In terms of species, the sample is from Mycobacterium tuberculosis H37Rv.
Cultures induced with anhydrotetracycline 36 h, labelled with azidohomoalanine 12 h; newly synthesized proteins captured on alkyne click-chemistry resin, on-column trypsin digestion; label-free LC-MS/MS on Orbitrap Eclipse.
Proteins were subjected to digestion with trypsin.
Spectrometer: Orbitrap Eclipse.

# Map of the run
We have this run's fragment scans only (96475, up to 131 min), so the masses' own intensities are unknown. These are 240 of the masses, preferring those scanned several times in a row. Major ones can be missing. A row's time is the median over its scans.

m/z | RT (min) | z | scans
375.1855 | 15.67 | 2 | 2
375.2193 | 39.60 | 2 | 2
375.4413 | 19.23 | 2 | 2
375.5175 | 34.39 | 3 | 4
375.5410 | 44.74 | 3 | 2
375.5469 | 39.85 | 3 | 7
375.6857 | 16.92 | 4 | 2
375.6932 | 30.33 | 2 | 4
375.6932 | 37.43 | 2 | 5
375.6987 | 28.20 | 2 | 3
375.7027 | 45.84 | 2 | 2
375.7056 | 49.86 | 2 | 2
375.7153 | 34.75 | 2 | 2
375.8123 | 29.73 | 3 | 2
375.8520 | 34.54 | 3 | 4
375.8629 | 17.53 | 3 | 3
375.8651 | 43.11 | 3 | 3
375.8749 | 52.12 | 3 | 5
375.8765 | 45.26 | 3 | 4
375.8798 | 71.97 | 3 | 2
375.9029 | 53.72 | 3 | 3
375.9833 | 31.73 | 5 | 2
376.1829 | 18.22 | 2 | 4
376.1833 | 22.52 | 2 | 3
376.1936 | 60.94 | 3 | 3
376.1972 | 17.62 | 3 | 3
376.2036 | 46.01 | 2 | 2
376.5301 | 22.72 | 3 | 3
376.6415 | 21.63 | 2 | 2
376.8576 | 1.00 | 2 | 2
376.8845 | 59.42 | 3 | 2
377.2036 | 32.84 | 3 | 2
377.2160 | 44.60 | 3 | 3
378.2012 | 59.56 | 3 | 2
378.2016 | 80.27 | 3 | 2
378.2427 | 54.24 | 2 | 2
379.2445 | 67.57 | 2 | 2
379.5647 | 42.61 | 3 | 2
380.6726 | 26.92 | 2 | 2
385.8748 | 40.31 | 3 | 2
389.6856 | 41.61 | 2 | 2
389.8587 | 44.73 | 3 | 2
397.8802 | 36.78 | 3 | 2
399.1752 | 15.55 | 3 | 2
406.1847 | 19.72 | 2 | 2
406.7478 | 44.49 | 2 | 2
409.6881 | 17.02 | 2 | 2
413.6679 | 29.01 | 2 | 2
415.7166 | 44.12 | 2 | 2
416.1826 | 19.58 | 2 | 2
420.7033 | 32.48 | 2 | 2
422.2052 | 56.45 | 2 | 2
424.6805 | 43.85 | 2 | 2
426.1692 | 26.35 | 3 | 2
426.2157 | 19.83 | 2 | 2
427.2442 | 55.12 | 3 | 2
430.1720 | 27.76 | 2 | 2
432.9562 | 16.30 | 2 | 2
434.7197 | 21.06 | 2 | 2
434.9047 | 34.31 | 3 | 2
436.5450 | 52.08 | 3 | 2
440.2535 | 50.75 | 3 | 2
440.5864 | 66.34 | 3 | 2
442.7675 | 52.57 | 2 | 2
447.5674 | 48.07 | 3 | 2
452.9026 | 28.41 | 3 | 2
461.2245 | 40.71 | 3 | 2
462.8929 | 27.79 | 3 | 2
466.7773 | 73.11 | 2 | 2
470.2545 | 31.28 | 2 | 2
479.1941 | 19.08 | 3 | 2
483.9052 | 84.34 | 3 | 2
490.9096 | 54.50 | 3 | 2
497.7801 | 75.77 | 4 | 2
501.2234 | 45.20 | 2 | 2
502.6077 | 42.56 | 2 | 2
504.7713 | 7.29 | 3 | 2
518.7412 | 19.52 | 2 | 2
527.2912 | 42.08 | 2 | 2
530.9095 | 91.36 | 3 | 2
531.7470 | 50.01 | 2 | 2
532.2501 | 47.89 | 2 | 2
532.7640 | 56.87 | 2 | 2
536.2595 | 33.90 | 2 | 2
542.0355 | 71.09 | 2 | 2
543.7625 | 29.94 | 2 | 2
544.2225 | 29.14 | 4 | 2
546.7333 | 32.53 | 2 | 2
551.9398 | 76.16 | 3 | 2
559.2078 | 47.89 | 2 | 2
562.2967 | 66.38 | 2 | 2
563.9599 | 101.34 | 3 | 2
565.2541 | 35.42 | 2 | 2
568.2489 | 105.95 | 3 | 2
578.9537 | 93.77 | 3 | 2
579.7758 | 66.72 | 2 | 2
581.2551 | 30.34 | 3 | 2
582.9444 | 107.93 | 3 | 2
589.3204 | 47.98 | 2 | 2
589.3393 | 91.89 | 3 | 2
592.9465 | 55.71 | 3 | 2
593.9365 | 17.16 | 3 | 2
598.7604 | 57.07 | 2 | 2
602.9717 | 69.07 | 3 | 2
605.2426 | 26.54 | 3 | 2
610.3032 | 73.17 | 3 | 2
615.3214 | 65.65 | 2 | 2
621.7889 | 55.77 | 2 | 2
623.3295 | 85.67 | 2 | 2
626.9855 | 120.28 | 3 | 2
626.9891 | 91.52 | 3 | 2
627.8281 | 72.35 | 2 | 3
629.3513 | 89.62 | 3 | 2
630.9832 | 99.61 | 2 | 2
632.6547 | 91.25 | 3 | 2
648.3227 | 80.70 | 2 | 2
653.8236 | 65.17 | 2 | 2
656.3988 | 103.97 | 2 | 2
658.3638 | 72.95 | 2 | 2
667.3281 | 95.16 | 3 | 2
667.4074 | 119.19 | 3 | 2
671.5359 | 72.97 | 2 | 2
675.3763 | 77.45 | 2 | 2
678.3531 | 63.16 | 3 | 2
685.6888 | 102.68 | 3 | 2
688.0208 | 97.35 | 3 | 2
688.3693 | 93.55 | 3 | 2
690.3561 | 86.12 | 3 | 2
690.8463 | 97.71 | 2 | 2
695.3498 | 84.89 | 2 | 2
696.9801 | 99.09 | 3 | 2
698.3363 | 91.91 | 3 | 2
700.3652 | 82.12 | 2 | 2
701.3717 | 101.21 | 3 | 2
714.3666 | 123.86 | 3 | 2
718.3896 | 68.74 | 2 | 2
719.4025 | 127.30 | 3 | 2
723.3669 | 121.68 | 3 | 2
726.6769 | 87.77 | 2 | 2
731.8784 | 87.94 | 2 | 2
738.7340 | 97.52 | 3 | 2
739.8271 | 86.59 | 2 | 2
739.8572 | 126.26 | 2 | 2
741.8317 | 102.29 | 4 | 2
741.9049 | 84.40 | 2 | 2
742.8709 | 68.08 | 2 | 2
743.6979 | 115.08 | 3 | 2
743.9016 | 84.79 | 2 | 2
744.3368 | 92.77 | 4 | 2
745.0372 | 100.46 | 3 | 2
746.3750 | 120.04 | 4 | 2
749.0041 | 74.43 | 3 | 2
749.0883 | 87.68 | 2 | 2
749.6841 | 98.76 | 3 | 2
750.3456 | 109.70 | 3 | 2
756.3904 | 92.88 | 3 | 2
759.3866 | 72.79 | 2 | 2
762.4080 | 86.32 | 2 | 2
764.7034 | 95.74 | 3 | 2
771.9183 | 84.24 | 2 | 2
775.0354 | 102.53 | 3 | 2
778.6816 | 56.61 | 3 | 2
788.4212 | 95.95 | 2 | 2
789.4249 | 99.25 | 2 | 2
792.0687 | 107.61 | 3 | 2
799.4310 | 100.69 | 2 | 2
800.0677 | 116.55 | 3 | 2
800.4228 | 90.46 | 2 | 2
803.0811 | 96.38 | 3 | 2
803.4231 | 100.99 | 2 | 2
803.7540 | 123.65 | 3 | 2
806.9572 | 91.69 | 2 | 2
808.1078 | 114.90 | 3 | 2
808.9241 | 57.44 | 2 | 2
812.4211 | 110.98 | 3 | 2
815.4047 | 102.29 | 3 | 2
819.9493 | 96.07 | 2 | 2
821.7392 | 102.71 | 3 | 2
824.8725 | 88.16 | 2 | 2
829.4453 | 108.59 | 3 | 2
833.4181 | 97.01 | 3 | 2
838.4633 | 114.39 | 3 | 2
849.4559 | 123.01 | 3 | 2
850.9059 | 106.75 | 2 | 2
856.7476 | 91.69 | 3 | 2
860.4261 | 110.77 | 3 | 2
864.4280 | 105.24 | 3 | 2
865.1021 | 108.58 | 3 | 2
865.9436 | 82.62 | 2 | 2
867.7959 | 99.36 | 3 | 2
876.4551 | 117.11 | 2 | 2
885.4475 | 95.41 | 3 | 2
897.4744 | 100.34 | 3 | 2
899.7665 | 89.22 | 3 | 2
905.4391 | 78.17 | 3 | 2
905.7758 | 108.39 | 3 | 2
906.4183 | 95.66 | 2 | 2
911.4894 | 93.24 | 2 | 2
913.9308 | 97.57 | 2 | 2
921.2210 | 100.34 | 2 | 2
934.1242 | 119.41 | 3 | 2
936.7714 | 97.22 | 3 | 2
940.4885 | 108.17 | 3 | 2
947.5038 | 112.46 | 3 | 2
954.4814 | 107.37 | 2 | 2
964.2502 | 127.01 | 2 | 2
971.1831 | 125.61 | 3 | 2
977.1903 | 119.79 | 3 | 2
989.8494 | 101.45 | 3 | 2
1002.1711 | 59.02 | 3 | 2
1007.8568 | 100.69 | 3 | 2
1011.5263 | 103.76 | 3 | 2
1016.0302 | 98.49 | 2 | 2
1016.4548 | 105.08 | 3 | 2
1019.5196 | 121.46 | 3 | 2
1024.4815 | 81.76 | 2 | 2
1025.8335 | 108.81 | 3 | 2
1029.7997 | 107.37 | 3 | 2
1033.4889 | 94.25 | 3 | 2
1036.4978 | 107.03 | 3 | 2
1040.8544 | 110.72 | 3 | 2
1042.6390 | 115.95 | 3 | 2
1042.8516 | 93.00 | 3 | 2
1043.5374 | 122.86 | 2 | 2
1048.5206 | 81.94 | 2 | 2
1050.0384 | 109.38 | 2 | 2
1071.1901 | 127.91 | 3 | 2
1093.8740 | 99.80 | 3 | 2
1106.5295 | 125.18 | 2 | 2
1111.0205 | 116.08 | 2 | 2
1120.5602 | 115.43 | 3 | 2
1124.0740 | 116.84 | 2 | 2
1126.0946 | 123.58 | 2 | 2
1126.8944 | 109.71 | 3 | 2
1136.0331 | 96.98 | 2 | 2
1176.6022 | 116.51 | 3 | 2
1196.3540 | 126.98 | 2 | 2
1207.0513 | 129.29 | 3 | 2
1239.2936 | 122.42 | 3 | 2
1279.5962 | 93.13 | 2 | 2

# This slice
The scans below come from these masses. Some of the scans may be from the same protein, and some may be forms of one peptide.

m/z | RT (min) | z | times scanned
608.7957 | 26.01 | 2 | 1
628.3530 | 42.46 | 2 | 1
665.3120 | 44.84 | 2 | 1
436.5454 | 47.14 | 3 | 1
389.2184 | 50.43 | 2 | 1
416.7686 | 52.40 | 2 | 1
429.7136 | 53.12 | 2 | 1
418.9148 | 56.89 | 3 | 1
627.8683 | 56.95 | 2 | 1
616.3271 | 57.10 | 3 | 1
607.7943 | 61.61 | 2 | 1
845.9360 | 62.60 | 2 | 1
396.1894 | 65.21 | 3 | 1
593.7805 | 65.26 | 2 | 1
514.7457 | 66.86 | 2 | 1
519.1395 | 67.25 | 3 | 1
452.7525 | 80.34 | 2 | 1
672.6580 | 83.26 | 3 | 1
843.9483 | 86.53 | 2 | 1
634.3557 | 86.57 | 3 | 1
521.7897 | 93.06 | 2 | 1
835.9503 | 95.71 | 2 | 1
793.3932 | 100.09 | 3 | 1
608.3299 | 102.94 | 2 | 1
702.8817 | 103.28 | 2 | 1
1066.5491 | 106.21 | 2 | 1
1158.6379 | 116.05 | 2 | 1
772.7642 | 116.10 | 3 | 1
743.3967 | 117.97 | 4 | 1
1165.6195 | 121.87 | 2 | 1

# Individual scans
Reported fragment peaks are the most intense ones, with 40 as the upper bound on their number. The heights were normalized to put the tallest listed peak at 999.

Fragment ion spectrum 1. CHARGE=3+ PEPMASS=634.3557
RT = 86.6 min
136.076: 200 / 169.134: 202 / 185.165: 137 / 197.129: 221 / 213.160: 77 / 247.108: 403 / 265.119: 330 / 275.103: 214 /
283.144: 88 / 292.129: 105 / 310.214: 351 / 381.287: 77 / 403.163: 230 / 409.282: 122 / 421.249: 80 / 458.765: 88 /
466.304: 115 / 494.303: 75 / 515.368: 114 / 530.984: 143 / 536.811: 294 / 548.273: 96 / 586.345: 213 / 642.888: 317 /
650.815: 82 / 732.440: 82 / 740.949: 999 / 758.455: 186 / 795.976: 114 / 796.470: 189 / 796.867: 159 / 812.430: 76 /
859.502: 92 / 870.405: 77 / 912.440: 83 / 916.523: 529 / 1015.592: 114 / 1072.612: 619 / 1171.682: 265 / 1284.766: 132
Matched peaks: y(4) = 515.368, y(7) +GAD = 758.455, y(8) +T = 859.502, y(9) +G = 916.523, y(9)++ = 458.765, y(10) +V = 1015.592, y(11) +G = 1072.612, y(11)++ = 536.811, y(12) +V = 1171.682, y(12)++ = 586.345, y(13) +L = 1284.766, y(13)++ = 642.888, y(15)++ +PV = 740.949, y(15)+++ = 494.303, y(8)-H2O++ = 421.249, y(15)-NH3++ = 732.440, y(16)-H2O++ = 795.976, y(16)-NH3++ = 796.470, b(2)-H2O = 275.103, b(3)-H2O = 403.163, a(2) = 265.119, internal-PV-CO = 169.134, internal-VL-CO = 185.165, internal-PV = 197.129, internal-VL = 213.160, internal-YQ = 292.129, internal-PVL = 310.214, internal-PVLV = 409.282, internal-PVLVG = 466.304, imm. Y = 136.076
Candidate sequences:
1. EYQPVLVGVGTGADVLRK - 0.99
Protein: SteA-like C-terminal domain-containing protein (Rv1697, O33198)

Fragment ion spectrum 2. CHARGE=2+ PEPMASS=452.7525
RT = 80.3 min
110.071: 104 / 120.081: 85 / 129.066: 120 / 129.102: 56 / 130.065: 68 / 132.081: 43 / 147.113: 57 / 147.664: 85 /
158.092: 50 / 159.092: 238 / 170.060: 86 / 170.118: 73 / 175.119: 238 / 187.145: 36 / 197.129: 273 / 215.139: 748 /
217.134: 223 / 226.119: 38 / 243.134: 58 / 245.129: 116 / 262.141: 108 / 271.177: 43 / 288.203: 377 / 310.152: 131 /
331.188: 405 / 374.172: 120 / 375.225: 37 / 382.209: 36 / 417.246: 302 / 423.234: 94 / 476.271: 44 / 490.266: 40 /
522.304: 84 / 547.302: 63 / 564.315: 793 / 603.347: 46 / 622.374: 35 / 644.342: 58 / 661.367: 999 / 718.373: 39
Matched peaks: none made
Candidate sequences: unidentified
A peptide near this m/z would explain some peaks: ATHIVVWATLDK, charge 3, m/z 451.92; its peaks: y(1) = 147.113, y(2) = 262.141, b(3) = 310.152, y(3) = 375.225, b(4) = 423.234, y(4) = 476.271, b(5) = 522.304

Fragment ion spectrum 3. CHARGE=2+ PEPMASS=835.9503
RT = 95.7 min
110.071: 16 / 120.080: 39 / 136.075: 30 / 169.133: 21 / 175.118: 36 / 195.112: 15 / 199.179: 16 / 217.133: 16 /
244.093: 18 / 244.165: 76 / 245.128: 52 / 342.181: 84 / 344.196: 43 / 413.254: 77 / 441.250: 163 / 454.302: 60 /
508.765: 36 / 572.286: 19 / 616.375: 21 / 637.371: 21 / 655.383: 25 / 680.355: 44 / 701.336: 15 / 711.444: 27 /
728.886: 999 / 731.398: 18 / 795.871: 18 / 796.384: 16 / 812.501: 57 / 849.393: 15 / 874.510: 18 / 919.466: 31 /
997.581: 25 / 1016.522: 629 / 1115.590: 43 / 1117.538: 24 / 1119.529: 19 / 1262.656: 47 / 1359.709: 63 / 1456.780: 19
Matched peaks: y(1) +R = 175.118, y(7) = 731.398, y(9) +GM = 919.466, y(10) +P = 1016.522, y(10)++ = 508.765, y(11) +V = 1115.590, y(12) +F = 1262.656, y(13) +P = 1359.709, y(13)++ = 680.355, y(14)++ +P = 728.886, b(6) = 655.383, y(4)-NH3 = 413.254, b(6)-H2O = 637.371, internal-PP = 195.112, internal-PF-CO = 217.133, internal-PF = 245.128, internal-PPF = 342.181, internal-PFV = 344.196, internal-PPFV = 441.250, imm. F = 120.080
Candidate sequences:
1. LTPPFVPGMETAGVVR - 0.99
Protein: Possible quinone oxidoreductase (NADPH:quinone oxidoreductase) (Zeta-crystallin) (Rv0149, P96826)

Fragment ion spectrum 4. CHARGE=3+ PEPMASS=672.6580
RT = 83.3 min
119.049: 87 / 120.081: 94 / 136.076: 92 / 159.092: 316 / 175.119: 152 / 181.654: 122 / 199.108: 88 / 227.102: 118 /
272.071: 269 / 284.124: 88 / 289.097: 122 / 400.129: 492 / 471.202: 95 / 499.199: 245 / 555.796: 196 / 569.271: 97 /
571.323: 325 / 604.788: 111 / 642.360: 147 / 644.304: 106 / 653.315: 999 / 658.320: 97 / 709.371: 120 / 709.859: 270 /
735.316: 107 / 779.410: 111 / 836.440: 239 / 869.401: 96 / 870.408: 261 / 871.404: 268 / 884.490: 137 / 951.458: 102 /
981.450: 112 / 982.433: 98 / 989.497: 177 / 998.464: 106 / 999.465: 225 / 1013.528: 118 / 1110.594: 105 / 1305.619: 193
Matched peaks: y(1) +R = 175.119, y(5) = 571.323, y(6) +A = 642.360, y(8) +GH = 836.440, y(9) +D = 951.458, y(11)++ +DA = 569.271, y(12)++ +A = 604.788, y(13) +P = 1305.619, y(13)++ = 653.315, y(14)++ +L = 709.859, b(3) +C(pyrocam)GA = 272.071, b(4) +Q = 400.129, b(5) +V = 499.199, y(13)-H2O++ = 644.304, a(5) = 471.202, internal-PAD = 284.124
Candidate sequences:
1. C(pyrocam)GAQVVLPADADGHAPGLER - 0.70
Protein: SteA-like C-terminal domain-containing protein (Rv1697, O33198), if the peptide is right

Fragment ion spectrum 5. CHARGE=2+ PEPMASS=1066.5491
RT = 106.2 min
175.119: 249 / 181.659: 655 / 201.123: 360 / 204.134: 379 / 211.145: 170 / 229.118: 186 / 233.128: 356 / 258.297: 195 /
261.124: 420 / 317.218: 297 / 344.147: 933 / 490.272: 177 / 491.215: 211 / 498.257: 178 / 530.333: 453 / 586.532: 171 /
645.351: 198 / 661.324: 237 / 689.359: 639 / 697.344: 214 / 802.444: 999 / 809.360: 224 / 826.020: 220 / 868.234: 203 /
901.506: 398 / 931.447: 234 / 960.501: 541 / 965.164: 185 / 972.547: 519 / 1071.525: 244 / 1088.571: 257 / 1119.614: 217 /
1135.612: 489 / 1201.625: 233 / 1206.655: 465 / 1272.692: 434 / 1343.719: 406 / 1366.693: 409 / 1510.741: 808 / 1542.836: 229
Matched peaks: y(2) +GK = 204.134, y(3) +L = 317.218, y(6) +GGV = 530.333, y(7) +D = 645.351, y(10) +SLD = 960.501, y(11) +Q = 1088.571, y(12) +L = 1201.625, y(13) +A = 1272.692, y(14) +A = 1343.719, y(16) +AQ = 1542.836, b(2) +YP = 261.124, b(6) = 661.324, b(9) +QAA = 931.447, y(11)-NH3 = 1071.525, a(2) = 233.128, internal-LDD = 344.147, internal-PLSEA = 498.257
Candidate sequences:
1. YPLSEAQAALQSLDDGGVLGK - 0.99
Protein: Possible quinone oxidoreductase (NADPH:quinone oxidoreductase) (Zeta-crystallin) (Rv0149, P96826)

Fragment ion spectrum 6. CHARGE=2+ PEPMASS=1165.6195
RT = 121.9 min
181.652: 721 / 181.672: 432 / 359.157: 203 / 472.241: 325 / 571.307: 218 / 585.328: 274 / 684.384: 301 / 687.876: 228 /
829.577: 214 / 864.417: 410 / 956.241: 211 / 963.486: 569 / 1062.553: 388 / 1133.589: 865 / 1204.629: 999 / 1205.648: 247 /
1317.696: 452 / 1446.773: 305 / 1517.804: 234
Matched peaks: y(9) = 864.417, y(10) +V = 963.486, y(11) +V = 1062.553, y(12) +A = 1133.589, y(13) +A = 1204.629, y(14) +I = 1317.696, y(15) +E = 1446.773, y(16) +A = 1517.804, b(5) = 472.241, b(6) +L = 585.328, b(7) +V = 684.384, internal-TADA = 359.157
Candidate sequences:
1. ITADALVEAEIAAVVNASSSVSGR - 0.90
Protein: SteA-like C-terminal domain-containing protein (Rv1697, O33198)

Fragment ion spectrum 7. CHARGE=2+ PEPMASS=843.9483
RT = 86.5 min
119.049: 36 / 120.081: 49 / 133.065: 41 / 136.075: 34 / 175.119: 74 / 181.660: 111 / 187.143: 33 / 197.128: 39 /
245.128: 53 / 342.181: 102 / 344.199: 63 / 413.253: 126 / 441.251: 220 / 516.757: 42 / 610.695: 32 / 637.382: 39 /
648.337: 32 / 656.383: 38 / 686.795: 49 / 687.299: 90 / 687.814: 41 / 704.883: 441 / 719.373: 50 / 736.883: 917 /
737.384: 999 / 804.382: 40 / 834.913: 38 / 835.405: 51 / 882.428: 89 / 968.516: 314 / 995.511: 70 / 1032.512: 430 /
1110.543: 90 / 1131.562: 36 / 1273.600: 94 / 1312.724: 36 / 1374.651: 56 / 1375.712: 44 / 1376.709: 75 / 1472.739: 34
Compared with scan 3, this peptide measures about 16.00 Da heavier. Shared peaks include scan 3's y(1). Shifted by that mass, divided by the ion's charge: scan 3's y(10) to 1032.512, y(10)++ to 516.757, y(11) to 1131.562, y(13) to 1375.712, y(14)++ to 736.883.
Matched peaks: y(1) +R = 175.119, y(10) = 1032.512, y(10)++ = 516.757, y(11) +V = 1131.562, y(13) +PF = 1375.712, y(14) +P = 1472.739, y(14)++ = 736.883, y(4)-NH3 = 413.253, y(10)-CH4SO = 968.516, y(14)-CH4SO++ = 704.883, b(2)-H2O = 197.128, b(6)-H2O = 637.382, a(2) = 187.143, internal-PPF = 342.181, internal-PFV = 344.199, internal-PPFV = 441.251, imm. F = 120.081, y(14)++ 13C = 737.384
Candidate sequences:
1. LTPPFVPGM(ox)ETAGVVR - 0.90
Protein: Possible quinone oxidoreductase (NADPH:quinone oxidoreductase) (Zeta-crystallin) (Rv0149, P96826)
Another precursor seems to contribute: GQETYDIYMHYLR, charge 2, m/z 844.89; its peaks: y(6) = 882.428, y(7) = 995.511, y(8) = 1110.543, y(9) = 1273.600, y(10) = 1374.651

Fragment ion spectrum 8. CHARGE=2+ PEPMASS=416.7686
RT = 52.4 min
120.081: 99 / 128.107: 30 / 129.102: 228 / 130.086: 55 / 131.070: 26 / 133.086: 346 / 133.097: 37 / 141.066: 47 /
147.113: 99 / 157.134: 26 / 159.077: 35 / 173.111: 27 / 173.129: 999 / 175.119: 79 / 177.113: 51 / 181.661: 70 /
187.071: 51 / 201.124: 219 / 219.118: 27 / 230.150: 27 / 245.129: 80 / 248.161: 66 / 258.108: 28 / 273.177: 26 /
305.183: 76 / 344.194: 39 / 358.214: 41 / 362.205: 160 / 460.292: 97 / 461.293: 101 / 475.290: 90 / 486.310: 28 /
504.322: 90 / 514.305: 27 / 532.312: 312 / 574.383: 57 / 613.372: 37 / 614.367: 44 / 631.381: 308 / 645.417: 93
Matched peaks: y(1) +K = 147.113, y(4) +PFI = 504.322, b(2) +SL = 201.124, y(1)-H2O = 129.102, y(1)-NH3 = 130.086, y(4)-H2O = 486.310, a(2) = 173.129, internal-PFI = 358.214, imm. F = 120.081
Candidate sequences:
1. SLKPFIK - 0.80
Protein: SteA-like C-terminal domain-containing protein (Rv1697, O33198), if the peptide is right
Another precursor seems to contribute: SLVGLGGTK, charge 2, m/z 416.25; its peaks: y(2) = 248.161, y(3) = 305.183, y(4) = 362.205, y(5) = 475.290, y(6) = 532.312, y(7) = 631.381

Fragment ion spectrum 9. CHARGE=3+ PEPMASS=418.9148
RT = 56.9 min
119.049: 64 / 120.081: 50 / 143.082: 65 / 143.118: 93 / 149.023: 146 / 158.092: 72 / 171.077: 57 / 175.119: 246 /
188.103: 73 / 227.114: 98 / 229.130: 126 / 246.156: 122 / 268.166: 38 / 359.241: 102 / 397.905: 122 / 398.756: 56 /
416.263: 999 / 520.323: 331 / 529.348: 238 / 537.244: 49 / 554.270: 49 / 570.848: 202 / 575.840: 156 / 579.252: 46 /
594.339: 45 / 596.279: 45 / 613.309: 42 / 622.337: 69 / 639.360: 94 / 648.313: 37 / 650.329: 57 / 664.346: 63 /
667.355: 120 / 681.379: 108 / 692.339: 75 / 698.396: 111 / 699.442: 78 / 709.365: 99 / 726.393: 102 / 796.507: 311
Matched peaks: y(1) +R = 175.119, y(2) +A = 246.156, y(3) +I = 359.241, y(4) +G = 416.263, y(5) +I = 529.348, y(8) +PGL = 796.507, y(8)++ = 398.756, y(10)++ +SR = 520.323, y(11)++ +T = 570.848, b(6) = 613.309, b(7) +L = 726.393, y(1)-NH3 = 158.092, y(2)-NH3 = 229.130, b(6)-NH3 = 596.279, b(7)-NH3 = 709.365, a(2) = 188.103, a(7) = 698.396, internal-PGL = 268.166
Candidate sequences:
1. NTSRPGLIGIAR - 0.99
Protein: SteA-like C-terminal domain-containing protein (Rv1697, O33198)

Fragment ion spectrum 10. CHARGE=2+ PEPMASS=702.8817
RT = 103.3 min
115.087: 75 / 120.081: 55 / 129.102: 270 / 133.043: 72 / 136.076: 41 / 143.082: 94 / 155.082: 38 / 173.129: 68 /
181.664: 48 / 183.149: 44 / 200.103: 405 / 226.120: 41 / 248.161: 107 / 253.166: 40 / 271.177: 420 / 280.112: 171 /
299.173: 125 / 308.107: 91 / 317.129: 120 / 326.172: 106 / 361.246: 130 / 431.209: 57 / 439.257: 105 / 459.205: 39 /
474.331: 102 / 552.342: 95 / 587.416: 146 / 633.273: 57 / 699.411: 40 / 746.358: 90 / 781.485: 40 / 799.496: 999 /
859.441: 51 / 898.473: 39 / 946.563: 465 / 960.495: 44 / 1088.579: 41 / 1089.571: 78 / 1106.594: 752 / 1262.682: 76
Matched peaks: y(2) +TK = 248.161, y(3) +L = 361.246, y(4) +L = 474.331, y(5) +L = 587.416, y(7) +PD = 799.496, y(8) +F = 946.563, y(9) +C(cam) = 1106.594, y(11) +GV = 1262.682, b(2) +AA = 143.082, b(3) +G = 200.103, b(4) +V = 299.173, b(5) +C(cam) = 459.205, y(1)-H2O = 129.102, y(7)-H2O = 781.485, y(9)-H2O = 1088.579, y(9)-NH3 = 1089.571, a(2) = 115.087, a(4) = 271.177, a(5) = 431.209, internal-C(cam)F-CO = 280.112, internal-C(cam)F = 308.107, internal-GVC(cam) = 317.129, internal-PDL = 326.172, internal-PDLL = 439.257, internal-PDLLL = 552.342, imm. F = 120.081, imm. C(cam) = 133.043
Candidate sequences:
1. AAGVC(cam)FPDLLLTK - 0.99
Protein: Possible quinone oxidoreductase (NADPH:quinone oxidoreductase) (Zeta-crystallin) (Rv0149, P96826)

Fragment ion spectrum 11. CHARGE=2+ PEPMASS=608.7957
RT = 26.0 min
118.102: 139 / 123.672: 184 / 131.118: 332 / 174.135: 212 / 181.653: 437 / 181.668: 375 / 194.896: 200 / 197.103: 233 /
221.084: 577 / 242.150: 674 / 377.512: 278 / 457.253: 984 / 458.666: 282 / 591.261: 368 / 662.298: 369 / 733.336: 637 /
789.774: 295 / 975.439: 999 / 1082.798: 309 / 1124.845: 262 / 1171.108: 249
Matched peaks: y(5) = 591.261, y(6) +A = 662.298, y(7) +A = 733.336, y(9) +NQ = 975.439, b(2) +IQ = 242.150
Candidate sequences:
1. IQNQAADDDVK - 0.90
Protein: SecB-like chaperone Rv1957 (secBL, P95257)

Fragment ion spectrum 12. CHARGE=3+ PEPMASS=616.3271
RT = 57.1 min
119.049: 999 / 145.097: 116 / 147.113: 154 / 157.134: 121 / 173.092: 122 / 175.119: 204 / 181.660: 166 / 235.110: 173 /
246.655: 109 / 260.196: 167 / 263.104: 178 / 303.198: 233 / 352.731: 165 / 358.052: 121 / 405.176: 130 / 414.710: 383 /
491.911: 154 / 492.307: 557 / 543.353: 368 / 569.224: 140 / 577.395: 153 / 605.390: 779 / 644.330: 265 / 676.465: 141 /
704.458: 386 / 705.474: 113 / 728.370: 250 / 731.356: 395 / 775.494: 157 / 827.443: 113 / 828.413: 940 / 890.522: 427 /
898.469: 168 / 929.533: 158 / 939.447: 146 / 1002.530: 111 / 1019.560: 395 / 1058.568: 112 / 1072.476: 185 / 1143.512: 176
Matched peaks: y(1) +K = 147.113, y(2) +L = 260.196, y(6) = 644.330, y(7) +S = 731.356, y(8) +P = 828.413, y(8)++ = 414.710, y(10) +DE = 1072.476, y(11) +A = 1143.512, b(4) = 492.307, b(4)++ = 246.655, b(5) +I = 605.390, b(5)++ = 303.198, b(6) +V = 704.458, b(6)++ = 352.731, b(7) +A = 775.494, b(8) +D = 890.522, b(9) +E = 1019.560, y(9)-H2O = 939.447, b(9)-NH3 = 1002.530, b(14)-NH3++ = 728.370, a(5) = 577.395, a(6) = 676.465, internal-PSGPDD = 569.224
Candidate sequences:
1. RHVVIVADEPSGPDDLK - 0.99
Protein: SteA-like C-terminal domain-containing protein (Rv1697, O33198)

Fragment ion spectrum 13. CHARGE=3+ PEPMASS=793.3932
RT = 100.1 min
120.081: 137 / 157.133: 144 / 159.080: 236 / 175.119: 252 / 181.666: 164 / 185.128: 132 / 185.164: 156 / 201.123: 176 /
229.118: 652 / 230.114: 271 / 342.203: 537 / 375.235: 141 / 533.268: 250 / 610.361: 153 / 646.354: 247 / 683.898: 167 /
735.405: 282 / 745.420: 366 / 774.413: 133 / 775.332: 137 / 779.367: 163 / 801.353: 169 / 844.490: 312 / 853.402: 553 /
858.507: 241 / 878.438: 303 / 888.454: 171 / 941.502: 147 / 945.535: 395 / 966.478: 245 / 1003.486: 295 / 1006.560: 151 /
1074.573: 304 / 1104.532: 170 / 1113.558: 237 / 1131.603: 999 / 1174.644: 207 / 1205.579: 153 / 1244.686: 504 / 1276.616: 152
Matched peaks: y(1) +R = 175.119, y(3) +LS = 375.235, y(7) = 774.413, y(8) +N = 888.454, y(10) +TD = 1104.532, y(11) +T = 1205.579, y(12) +A = 1276.616, b(2) +LA = 185.128, b(9) = 1003.486, a(2) = 157.133, imm. F = 120.081
Candidate sequences:
1. LAPAFTDTWVATTDNDANVLSR - 0.90
Protein: HTH-type transcriptional regulator AlkX (alkX, O05892)
Another precursor seems to contribute: VEILGETVVLAATDR, charge 2, m/z 793.44; its peaks: b(2) = 229.118, b(3) = 342.203, y(5) = 533.268, y(6) = 646.354, y(7) = 745.420, y(8) = 844.490, y(9) = 945.535, y(10) = 1074.573, y(11) = 1131.603, y(12) = 1244.686

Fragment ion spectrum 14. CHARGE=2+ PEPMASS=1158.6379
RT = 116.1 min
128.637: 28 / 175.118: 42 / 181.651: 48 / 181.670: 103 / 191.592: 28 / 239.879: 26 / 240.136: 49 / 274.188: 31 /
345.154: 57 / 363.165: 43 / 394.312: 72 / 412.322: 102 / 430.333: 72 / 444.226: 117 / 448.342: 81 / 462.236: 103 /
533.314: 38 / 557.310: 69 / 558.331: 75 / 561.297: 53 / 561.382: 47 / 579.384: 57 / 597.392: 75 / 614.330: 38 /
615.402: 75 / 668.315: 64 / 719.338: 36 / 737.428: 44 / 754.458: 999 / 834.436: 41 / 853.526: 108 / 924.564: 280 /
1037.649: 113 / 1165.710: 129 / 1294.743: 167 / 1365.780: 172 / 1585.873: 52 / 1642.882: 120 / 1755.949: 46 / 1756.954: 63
Matched peaks: y(1) +R = 175.118, y(2) +V = 274.188, y(5) +ANV = 558.331, y(7) +PV = 754.458, y(8) +V = 853.526, y(9) +A = 924.564, y(10) +I = 1037.649, y(11) +Q = 1165.710, y(12) +E = 1294.743, y(13) +A = 1365.780, y(15) +GY = 1585.873, y(16) +G = 1642.882, y(17) +L = 1755.949, b(5) = 462.236, b(6) +V = 561.297, y(7)-NH3 = 737.428, b(3)-H2O = 240.136, b(5)-H2O = 444.226, internal-SAFG = 363.165, y(17) 13C = 1756.954
Candidate sequences:
1. VSAFGVLGGYAEQIAVPVANVVR - 0.99
Protein: Possible quinone oxidoreductase (NADPH:quinone oxidoreductase) (Zeta-crystallin) (Rv0149, P96826)

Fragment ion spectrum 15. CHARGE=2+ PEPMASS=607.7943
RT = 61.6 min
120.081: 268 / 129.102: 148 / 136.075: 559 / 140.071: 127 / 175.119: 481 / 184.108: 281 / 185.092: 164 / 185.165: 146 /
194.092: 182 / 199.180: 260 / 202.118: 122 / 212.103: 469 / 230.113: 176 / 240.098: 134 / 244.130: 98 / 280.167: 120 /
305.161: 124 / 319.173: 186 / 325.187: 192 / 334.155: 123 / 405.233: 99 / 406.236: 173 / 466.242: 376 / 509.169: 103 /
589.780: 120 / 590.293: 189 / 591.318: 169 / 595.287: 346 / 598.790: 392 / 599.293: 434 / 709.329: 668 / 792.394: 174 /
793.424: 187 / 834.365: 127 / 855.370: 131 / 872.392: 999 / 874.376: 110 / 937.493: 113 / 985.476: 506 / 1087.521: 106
Matched peaks: y(1) +R = 175.119, y(3) +GS = 319.173, y(4) +F = 466.242, y(5) +E = 595.287, y(6) +N = 709.329, y(7) +Y = 872.392, y(8) +I = 985.476, b(2) +QT = 230.113, y(7)-NH3 = 855.370, b(2)-H2O = 212.103, b(3)-H2O = 325.187, a(2) = 202.118, p-H2O++ = 598.790, imm. F = 120.081, imm. Y = 136.075, p-H2O++ 13C = 599.293
Candidate sequences:
1. QTIYNEFGSR - 0.99
Protein: HTH-type transcriptional regulator AlkX (alkX, O05892)

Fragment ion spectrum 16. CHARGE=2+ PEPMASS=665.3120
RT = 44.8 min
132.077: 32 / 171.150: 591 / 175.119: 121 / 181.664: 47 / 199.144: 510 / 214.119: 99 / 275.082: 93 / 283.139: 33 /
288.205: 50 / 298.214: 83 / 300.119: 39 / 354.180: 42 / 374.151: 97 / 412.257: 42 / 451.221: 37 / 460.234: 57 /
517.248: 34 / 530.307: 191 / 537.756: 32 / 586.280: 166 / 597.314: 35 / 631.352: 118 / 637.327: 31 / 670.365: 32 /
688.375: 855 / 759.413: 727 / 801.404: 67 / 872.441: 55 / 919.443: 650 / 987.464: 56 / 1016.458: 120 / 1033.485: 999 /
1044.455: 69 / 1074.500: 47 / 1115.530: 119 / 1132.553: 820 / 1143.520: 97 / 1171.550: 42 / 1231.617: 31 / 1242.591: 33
Matched peaks: y(1) +R = 175.119, y(5) = 597.314, y(7) +GF = 801.404, y(8) +A = 872.441, y(9) +D = 987.464, y(10) +S = 1074.500, y(10)++ = 537.756, y(11) +P = 1171.550, y(11)++ = 586.280, y(12) +A = 1242.591
Candidate sequences:
1. SAPSDAGFHVGER - 0.90
Protein: Possible quinone oxidoreductase (NADPH:quinone oxidoreductase) (Zeta-crystallin) (Rv0149, P96826)
Another precursor seems to contribute: VVVNC(cam)AGTGNAIR, charge 2, m/z 665.85; its peaks: b(2) = 199.144, y(2) = 288.205, b(3) = 298.214, b(4) = 412.257, y(5) = 530.307, y(6) = 631.352, y(7) = 688.375, y(8) = 759.413, y(9) = 919.443, y(10) = 1033.485, y(11) = 1132.553

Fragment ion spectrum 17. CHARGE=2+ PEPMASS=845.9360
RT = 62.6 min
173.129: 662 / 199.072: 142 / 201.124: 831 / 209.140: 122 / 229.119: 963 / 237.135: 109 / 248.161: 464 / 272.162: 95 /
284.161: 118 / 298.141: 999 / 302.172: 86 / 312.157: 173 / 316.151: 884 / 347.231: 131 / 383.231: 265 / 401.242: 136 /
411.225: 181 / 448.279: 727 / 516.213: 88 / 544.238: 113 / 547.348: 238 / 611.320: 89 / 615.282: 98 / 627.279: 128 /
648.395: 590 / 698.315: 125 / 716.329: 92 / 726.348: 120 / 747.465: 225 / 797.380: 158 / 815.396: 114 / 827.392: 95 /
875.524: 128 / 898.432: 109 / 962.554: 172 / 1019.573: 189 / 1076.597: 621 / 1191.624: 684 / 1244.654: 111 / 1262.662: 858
Matched peaks: b(2) +HV = 237.135, b(14)++ = 716.329, a(2) = 209.140
Candidate sequences:
1. HVVIVADEPSGPDDLK - 0.45
2. HARFGVTQPRGDGHR - 0.10
Protein: SteA-like C-terminal domain-containing protein (Rv1697, O33198), if the peptide is right
Another precursor seems to contribute: VESIADGGSQVTVTVTK, charge 2, m/z 845.95; its peaks: b(2) = 229.119, y(2) = 248.161, b(3) = 316.151, y(3) = 347.231, y(4) = 448.279, y(5) = 547.348, y(6) = 648.395, y(7) = 747.465, y(8) = 875.524, y(9) = 962.554, y(10) = 1019.573, y(11) = 1076.597, y(12) = 1191.624, y(13) = 1262.662

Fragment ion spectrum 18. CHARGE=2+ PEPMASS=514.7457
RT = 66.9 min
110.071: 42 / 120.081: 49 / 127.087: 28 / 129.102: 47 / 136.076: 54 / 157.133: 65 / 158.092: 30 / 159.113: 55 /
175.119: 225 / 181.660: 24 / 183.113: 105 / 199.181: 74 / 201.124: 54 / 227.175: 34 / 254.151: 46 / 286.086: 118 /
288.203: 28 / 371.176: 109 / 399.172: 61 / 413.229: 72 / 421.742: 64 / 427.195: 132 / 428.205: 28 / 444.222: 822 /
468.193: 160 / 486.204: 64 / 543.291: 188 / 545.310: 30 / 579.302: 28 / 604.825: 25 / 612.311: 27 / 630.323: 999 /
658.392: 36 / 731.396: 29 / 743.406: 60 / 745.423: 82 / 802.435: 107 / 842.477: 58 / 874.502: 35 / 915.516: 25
Matched peaks: y(1) +R = 175.119, y(5) = 543.291, b(4) = 486.204, y(1)-NH3 = 158.092, b(4)-H2O = 468.193
Candidate sequences:
1. MQPEPVGDR - 0.60
2. MQPEVPGDR - 0.30
Protein: Uncharacterized protein (ERS027661_03426, A0A655AH17), if the peptide is right

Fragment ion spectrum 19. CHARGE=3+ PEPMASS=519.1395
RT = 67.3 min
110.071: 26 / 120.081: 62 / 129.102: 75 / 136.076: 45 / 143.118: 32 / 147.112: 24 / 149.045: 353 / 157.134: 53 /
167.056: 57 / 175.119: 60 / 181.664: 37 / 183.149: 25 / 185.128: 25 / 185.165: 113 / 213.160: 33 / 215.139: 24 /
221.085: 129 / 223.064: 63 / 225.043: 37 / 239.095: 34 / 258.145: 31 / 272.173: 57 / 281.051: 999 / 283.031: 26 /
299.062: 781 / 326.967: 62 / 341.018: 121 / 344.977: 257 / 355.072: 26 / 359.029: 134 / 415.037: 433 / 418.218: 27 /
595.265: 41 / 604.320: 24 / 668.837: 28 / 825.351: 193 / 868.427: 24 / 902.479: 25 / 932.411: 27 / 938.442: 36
Matched peaks: none made
Candidate sequences: unidentified

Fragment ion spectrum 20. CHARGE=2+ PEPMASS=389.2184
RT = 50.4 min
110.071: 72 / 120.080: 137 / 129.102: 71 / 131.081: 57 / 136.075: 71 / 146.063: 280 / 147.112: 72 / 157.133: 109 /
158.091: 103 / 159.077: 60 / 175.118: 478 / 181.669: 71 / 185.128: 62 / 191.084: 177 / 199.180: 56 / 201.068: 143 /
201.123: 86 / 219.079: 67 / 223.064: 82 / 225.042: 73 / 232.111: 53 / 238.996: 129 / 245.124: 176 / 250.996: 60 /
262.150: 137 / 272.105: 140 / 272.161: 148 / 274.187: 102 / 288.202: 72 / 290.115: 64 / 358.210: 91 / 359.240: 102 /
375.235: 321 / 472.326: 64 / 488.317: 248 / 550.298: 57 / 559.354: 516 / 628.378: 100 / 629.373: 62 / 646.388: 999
Matched peaks: y(1) +R = 175.118, y(2) +S = 262.150, y(3) +L = 375.235, y(4) +L = 488.317, y(5) +A = 559.354, y(6) +S = 646.388, b(2) +MS = 219.079, b(3) +A = 290.115, y(1)-NH3 = 158.091, y(2)-NH3 = 245.124, y(3)-NH3 = 358.210, y(6)-H2O = 628.378, b(2)-H2O = 201.068, b(3)-H2O = 272.105, a(2) = 191.084, internal-SA-CO = 131.081, internal-AL-CO = 157.133, internal-SA = 159.077, internal-AL = 185.128, internal-LS = 201.123, internal-SAL = 272.161
Candidate sequences:
1. MSALLSR - 0.99
Protein: SteA-like C-terminal domain-containing protein (Rv1697, O33198)

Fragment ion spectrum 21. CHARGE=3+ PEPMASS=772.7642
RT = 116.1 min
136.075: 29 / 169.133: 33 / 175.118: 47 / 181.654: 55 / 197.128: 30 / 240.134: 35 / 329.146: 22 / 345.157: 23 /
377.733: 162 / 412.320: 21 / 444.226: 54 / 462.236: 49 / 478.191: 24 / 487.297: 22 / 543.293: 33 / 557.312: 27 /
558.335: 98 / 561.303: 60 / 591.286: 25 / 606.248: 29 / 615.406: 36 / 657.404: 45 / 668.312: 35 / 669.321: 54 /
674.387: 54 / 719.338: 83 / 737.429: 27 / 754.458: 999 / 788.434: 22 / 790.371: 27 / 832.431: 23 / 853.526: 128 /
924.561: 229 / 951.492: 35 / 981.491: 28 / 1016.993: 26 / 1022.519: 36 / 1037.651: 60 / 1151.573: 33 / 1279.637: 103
The same neutral mass as scan 14, at another charge and at about the same time. Shared peaks include scan 14's b(5), b(6), y(1), y(5), y(7), y(8), y(9) and y(10).
Matched peaks: y(1) +R = 175.118, y(4) +NVV = 487.297, y(5) +A = 558.335, y(6) +V = 657.404, y(7) +P = 754.458, y(7)++ = 377.733, y(8) +V = 853.526, y(9) +A = 924.561, y(10) +I = 1037.651, b(5) = 462.236, b(6) +V = 561.303, b(7) +L = 674.387, b(9) +GG = 788.434, b(10) +Y = 951.492, b(11) +A = 1022.519, b(12) +E = 1151.573, b(13) +Q = 1279.637, y(7)-NH3 = 737.429, b(3)-H2O = 240.134, b(5)-H2O = 444.226, b(6)-H2O = 543.293, internal-VP-CO = 169.133, internal-VP = 197.128, internal-AEQ = 329.146, imm. Y = 136.075
Candidate sequences:
1. VSAFGVLGGYAEQIAVPVANVVR - 0.99
Protein: Possible quinone oxidoreductase (NADPH:quinone oxidoreductase) (Zeta-crystallin) (Rv0149, P96826)

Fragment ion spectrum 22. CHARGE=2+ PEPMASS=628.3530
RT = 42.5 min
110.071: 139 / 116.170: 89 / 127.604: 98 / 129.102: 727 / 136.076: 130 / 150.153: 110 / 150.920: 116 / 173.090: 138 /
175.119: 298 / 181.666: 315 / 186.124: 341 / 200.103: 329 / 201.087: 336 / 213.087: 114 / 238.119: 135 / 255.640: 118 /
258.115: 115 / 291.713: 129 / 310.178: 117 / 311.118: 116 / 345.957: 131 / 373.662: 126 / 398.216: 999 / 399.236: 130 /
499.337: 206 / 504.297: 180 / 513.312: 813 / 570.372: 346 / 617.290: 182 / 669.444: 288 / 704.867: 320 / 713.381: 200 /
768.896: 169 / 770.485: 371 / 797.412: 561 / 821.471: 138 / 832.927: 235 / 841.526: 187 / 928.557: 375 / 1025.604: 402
Matched peaks: y(1) +R = 175.119, y(4) +PVK = 499.337, y(5) +A = 570.372, y(6) +V = 669.444, y(7) +T = 770.485, y(8) +A = 841.526, y(9) +S = 928.557, y(10) +P = 1025.604, y(10)++ = 513.312, y(10)-H2O++ = 504.297, b(2)-H2O = 213.087
Candidate sequences:
1. (ac)-STPSATVAPVKR - 0.99
Protein: HTH-type transcriptional regulator AlkX (alkX, O05892)

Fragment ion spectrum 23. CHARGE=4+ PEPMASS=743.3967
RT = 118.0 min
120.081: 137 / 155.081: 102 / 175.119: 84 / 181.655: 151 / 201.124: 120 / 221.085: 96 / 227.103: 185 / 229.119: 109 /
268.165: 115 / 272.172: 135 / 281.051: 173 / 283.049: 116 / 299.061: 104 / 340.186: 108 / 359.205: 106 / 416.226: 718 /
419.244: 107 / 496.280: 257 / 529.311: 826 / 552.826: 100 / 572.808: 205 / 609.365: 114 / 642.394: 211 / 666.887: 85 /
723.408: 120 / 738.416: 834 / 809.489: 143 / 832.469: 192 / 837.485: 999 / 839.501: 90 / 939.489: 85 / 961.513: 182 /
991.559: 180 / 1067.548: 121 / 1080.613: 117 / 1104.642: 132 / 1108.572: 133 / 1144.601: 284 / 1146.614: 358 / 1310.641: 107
Matched peaks: none made
Candidate sequences: unassigned

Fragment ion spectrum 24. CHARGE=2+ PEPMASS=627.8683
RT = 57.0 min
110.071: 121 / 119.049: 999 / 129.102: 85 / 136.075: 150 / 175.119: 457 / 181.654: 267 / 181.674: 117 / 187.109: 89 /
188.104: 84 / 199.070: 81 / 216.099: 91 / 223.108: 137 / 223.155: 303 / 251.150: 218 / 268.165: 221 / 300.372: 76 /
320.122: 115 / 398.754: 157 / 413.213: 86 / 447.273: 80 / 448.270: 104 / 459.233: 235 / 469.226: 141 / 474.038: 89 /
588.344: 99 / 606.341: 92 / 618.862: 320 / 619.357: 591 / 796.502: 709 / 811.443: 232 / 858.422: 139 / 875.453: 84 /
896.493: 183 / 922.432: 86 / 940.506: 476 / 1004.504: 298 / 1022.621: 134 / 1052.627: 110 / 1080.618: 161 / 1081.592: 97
Same neutral mass as scan 9, at another charge and at about the same time. Recurring here: scan 9's y(1), y(8) and y(8)++.
Matched peaks: y(1) +R = 175.119, y(8) = 796.502, y(8)++ = 398.754, b(2) +NT = 216.099, b(4) +SR = 459.233, b(9) = 896.493, b(11) +IA = 1080.618, y(10)-NH3 = 1022.621, b(2)-NH3 = 199.070, a(2) = 188.104, p-H2O++ = 618.862, p-NH3++ = 619.357, internal-PGL = 268.165
Candidate sequences:
1. NTSRPGLIGIAR - 0.90
Protein: SteA-like C-terminal domain-containing protein (Rv1697, O33198)

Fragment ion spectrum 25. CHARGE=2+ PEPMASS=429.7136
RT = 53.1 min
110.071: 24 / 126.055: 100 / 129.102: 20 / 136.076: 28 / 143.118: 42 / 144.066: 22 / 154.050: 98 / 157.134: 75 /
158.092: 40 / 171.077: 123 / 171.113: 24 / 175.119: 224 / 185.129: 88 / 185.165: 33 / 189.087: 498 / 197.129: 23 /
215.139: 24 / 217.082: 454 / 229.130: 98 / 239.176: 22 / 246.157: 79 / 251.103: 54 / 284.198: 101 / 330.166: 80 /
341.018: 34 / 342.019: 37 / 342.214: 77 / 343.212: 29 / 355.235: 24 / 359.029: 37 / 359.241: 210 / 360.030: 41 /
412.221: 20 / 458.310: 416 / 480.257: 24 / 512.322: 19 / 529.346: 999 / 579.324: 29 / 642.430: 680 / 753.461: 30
Matched peaks: none made
Candidate sequences: unknown
A peptide near this m/z would explain some peaks: SEIAVIAR, charge 2, m/z 429.76; its peaks: y(1) = 175.119, b(2) = 217.082, y(2) = 246.157, b(3) = 330.166, y(3) = 359.241, y(4) = 458.310, y(5) = 529.346, y(6) = 642.430

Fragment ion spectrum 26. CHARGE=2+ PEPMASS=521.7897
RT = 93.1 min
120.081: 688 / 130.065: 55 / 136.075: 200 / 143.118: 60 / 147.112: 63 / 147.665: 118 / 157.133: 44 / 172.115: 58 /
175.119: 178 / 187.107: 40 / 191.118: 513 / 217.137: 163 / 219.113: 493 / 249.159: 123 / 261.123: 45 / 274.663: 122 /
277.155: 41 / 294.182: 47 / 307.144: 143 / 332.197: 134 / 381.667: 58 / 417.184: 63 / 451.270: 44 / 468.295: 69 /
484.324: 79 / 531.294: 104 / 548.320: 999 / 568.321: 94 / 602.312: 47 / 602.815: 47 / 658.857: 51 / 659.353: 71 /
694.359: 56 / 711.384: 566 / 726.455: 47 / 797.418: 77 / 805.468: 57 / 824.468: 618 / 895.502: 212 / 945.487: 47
Matched peaks: y(1) +R = 175.119, y(3) +YI = 451.270, y(4) +P = 548.320, y(4)++ = 274.663, y(5) +Y = 711.384, y(6) +L = 824.468, y(7) +A = 895.502, b(2) +FA = 219.113, b(3) +L = 332.197, y(4)-NH3 = 531.294, y(5)-NH3 = 694.359, a(2) = 191.118, internal-LY-CO = 249.159, internal-YP = 261.123, internal-LY = 277.155, imm. F = 120.081, imm. Y = 136.075
Candidate sequences:
1. FALYPYIR - 0.99
Protein: SecB-like chaperone Rv1957 (secBL, P95257)

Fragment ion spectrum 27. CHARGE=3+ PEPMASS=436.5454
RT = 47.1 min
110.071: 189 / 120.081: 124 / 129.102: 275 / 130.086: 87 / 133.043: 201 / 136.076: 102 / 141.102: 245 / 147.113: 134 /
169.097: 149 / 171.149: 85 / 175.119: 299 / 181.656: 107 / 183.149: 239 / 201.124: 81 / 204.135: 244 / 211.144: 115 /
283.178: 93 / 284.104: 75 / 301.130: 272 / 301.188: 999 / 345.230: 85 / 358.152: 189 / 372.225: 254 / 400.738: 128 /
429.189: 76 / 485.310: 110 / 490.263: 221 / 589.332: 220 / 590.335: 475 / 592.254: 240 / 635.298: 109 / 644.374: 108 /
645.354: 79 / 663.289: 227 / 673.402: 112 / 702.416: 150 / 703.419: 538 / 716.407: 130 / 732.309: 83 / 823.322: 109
Matched peaks: y(1) +K = 147.113, y(2) +G = 204.135, y(3) +P = 301.188, y(4) +A = 372.225, y(5) +L = 485.310, b(2) +YH = 301.130, b(3) +G = 358.152, b(5) +YA = 592.254, b(6) +A = 663.289, b(7) +C(cam) = 823.322, y(1)-H2O = 129.102, y(1)-NH3 = 130.086, y(3)-H2O = 283.178, a(6) = 635.298, internal-AP-CO = 141.102, internal-AP = 169.097, internal-HGYA = 429.189, imm. H = 110.071, imm. C(cam) = 133.043, imm. Y = 136.076
Candidate sequences:
1. YHGYAAC(cam)LAPGK - 0.99
Protein: Uncharacterized protein (Rv3142c, P95184)

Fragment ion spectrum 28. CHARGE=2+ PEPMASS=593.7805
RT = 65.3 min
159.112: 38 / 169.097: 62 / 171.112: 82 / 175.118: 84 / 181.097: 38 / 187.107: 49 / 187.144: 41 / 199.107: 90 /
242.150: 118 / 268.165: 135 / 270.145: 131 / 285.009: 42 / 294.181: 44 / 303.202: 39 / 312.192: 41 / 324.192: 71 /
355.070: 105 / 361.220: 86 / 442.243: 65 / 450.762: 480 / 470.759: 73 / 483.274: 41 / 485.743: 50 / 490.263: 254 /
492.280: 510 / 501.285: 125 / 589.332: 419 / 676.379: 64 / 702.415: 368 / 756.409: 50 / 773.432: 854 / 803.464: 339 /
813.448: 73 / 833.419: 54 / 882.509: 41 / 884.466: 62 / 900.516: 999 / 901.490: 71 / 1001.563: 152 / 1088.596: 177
Matched peaks: y(1) +R = 175.118, y(7) = 833.419, y(8)++ +H = 485.743
Candidate sequences:
1. TDHDIADLMR - 0.90
Protein: SteA-like C-terminal domain-containing protein (Rv1697, O33198)

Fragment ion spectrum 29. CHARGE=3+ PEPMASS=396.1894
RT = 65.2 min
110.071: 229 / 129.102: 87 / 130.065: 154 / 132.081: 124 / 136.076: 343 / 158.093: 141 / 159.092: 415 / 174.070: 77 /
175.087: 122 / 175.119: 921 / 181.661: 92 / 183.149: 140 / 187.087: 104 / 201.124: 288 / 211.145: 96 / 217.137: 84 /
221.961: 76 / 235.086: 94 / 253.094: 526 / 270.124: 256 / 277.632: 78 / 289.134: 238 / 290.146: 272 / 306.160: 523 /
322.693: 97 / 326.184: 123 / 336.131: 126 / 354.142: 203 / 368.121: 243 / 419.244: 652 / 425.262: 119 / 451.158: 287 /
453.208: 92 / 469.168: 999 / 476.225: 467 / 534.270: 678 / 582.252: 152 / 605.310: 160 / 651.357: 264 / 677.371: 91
Matched peaks: y(1) +R = 175.119, y(2) +M = 306.160, y(3) +L = 419.244, y(4) +D = 534.270, y(5) +A = 605.310, b(3) +TDH = 354.142, b(4) +D = 469.168, b(4)++ = 235.086, b(5) +I = 582.252, y(1)-NH3 = 158.093, y(2)-NH3 = 289.134, b(3)-H2O = 336.131, b(4)-H2O = 451.158, internal-DH = 253.094, internal-DHD = 368.121, imm. H = 110.071
Candidate sequences:
1. TDHDIADLMR - 0.99
Protein: SteA-like C-terminal domain-containing protein (Rv1697, O33198)

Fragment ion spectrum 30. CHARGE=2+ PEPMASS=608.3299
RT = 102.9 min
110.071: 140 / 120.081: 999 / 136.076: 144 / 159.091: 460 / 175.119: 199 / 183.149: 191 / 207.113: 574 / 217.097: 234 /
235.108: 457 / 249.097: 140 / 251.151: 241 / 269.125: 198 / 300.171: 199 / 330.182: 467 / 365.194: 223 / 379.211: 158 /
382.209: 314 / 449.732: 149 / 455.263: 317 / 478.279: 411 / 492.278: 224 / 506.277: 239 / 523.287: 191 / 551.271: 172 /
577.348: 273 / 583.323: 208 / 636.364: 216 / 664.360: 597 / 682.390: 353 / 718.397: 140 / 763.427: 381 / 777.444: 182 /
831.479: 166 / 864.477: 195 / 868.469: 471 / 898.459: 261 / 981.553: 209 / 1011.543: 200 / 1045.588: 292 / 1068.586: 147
Matched peaks: y(4) = 455.263, y(5) +Q = 583.323, y(6) +V = 682.390, y(7) +W = 868.469, y(8) +L = 981.553, y(9) +S = 1068.586, b(2) +FS = 235.108, b(7) = 898.459, b(7)++ = 449.732, b(8) +L = 1011.543, b(8)++ = 506.277, b(2)-H2O = 217.097, b(3)-H2O = 330.182, a(2) = 207.113, internal-HL = 251.151, internal-LW = 300.171, internal-VQH = 365.194, internal-QHL = 379.211, internal-VQHL = 478.279, internal-WVQH = 551.271, imm. H = 110.071, imm. F = 120.081, imm. W = 159.091
Candidate sequences:
1. FSLWVQHLVS - 0.99
Protein: SteA-like C-terminal domain-containing protein (Rv1697, O33198)

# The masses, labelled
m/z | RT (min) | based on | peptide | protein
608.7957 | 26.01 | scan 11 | IQNQAADDDVK | secBL
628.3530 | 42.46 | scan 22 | (ac)-STPSATVAPVKR | alkX
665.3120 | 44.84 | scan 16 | SAPSDAGFHVGER | Possible quinone oxidoreductase (NADPH:quinone oxidoreductase) (Zeta-crystallin) (P96826)
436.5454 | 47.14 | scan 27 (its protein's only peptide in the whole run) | YHGYAAC(cam)LAPGK | Uncharacterized protein (P95184) (rests on one peptide)
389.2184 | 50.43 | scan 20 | MSALLSR | SteA-like C-terminal domain-containing protein (O33198)
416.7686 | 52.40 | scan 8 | SLKPFIK (uncertain) | SteA-like C-terminal domain-containing protein (O33198), if the peptide is right
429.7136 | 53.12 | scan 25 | unknown | -
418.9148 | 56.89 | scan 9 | NTSRPGLIGIAR | SteA-like C-terminal domain-containing protein (O33198)
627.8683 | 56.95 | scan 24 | NTSRPGLIGIAR | SteA-like C-terminal domain-containing protein (O33198)
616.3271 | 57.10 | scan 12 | RHVVIVADEPSGPDDLK | SteA-like C-terminal domain-containing protein (O33198)
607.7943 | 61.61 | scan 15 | QTIYNEFGSR | alkX
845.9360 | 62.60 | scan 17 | HVVIVADEPSGPDDLK (only a guess) | SteA-like C-terminal domain-containing protein (O33198), if the peptide is right
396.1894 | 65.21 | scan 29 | TDHDIADLMR | SteA-like C-terminal domain-containing protein (O33198)
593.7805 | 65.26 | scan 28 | TDHDIADLMR | SteA-like C-terminal domain-containing protein (O33198)
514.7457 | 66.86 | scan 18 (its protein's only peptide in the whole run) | MQPEPVGDR (uncertain) | Uncharacterized protein (A0A655AH17), if the peptide is right (rests on one peptide)
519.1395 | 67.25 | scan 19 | unknown | -
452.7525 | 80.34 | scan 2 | unknown | -
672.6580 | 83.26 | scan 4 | C(pyrocam)GAQVVLPADADGHAPGLER (uncertain) | SteA-like C-terminal domain-containing protein (O33198), if the peptide is right
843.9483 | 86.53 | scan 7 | LTPPFVPGM(ox)ETAGVVR | Possible quinone oxidoreductase (NADPH:quinone oxidoreductase) (Zeta-crystallin) (P96826)
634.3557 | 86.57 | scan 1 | EYQPVLVGVGTGADVLRK | SteA-like C-terminal domain-containing protein (O33198)
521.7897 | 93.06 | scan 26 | FALYPYIR | secBL
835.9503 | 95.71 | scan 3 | LTPPFVPGMETAGVVR | Possible quinone oxidoreductase (NADPH:quinone oxidoreductase) (Zeta-crystallin) (P96826)
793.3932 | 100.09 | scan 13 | LAPAFTDTWVATTDNDANVLSR | alkX
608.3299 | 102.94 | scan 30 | FSLWVQHLVS | SteA-like C-terminal domain-containing protein (O33198)
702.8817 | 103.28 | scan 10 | AAGVC(cam)FPDLLLTK | Possible quinone oxidoreductase (NADPH:quinone oxidoreductase) (Zeta-crystallin) (P96826)
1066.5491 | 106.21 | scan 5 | YPLSEAQAALQSLDDGGVLGK | Possible quinone oxidoreductase (NADPH:quinone oxidoreductase) (Zeta-crystallin) (P96826)
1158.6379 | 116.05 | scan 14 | VSAFGVLGGYAEQIAVPVANVVR | Possible quinone oxidoreductase (NADPH:quinone oxidoreductase) (Zeta-crystallin) (P96826)
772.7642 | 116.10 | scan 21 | VSAFGVLGGYAEQIAVPVANVVR | Possible quinone oxidoreductase (NADPH:quinone oxidoreductase) (Zeta-crystallin) (P96826)
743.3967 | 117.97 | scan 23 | unknown | -
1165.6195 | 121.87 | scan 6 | ITADALVEAEIAAVVNASSSVSGR | SteA-like C-terminal domain-containing protein (O33198)

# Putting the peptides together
- Scans 1, 6, 9, 12, 20, 24, 28, 29 and 30: 7 peptides of SteA-like C-terminal domain-containing protein (Rv1697, O33198). These scans cover residues 3-21, 49-72, 127-136, 180-196, 204-221 and 384-393 of its 393 residues. Scans 4, 8 and 17 may belong here too.
- Scans 3, 5, 7, 10, 14, 16 and 21: 5 peptides of Possible quinone oxidoreductase (NADPH:quinone oxidoreductase) (Zeta-crystallin) (Rv0149, P96826). These scans cover residues 36-48, 55-106 and 297-317 of its 322 residues.
- Scans 11 and 26: 2 peptides of SecB-like chaperone Rv1957 (secBL, P95257). These scans cover residues 77-87 and 135-142 of its 181 residues.
- Scans 13, 15 and 22: 3 peptides of HTH-type transcriptional regulator AlkX (alkX, O05892). These scans cover residues 2-13, 58-67 and 149-170 of its 211 residues.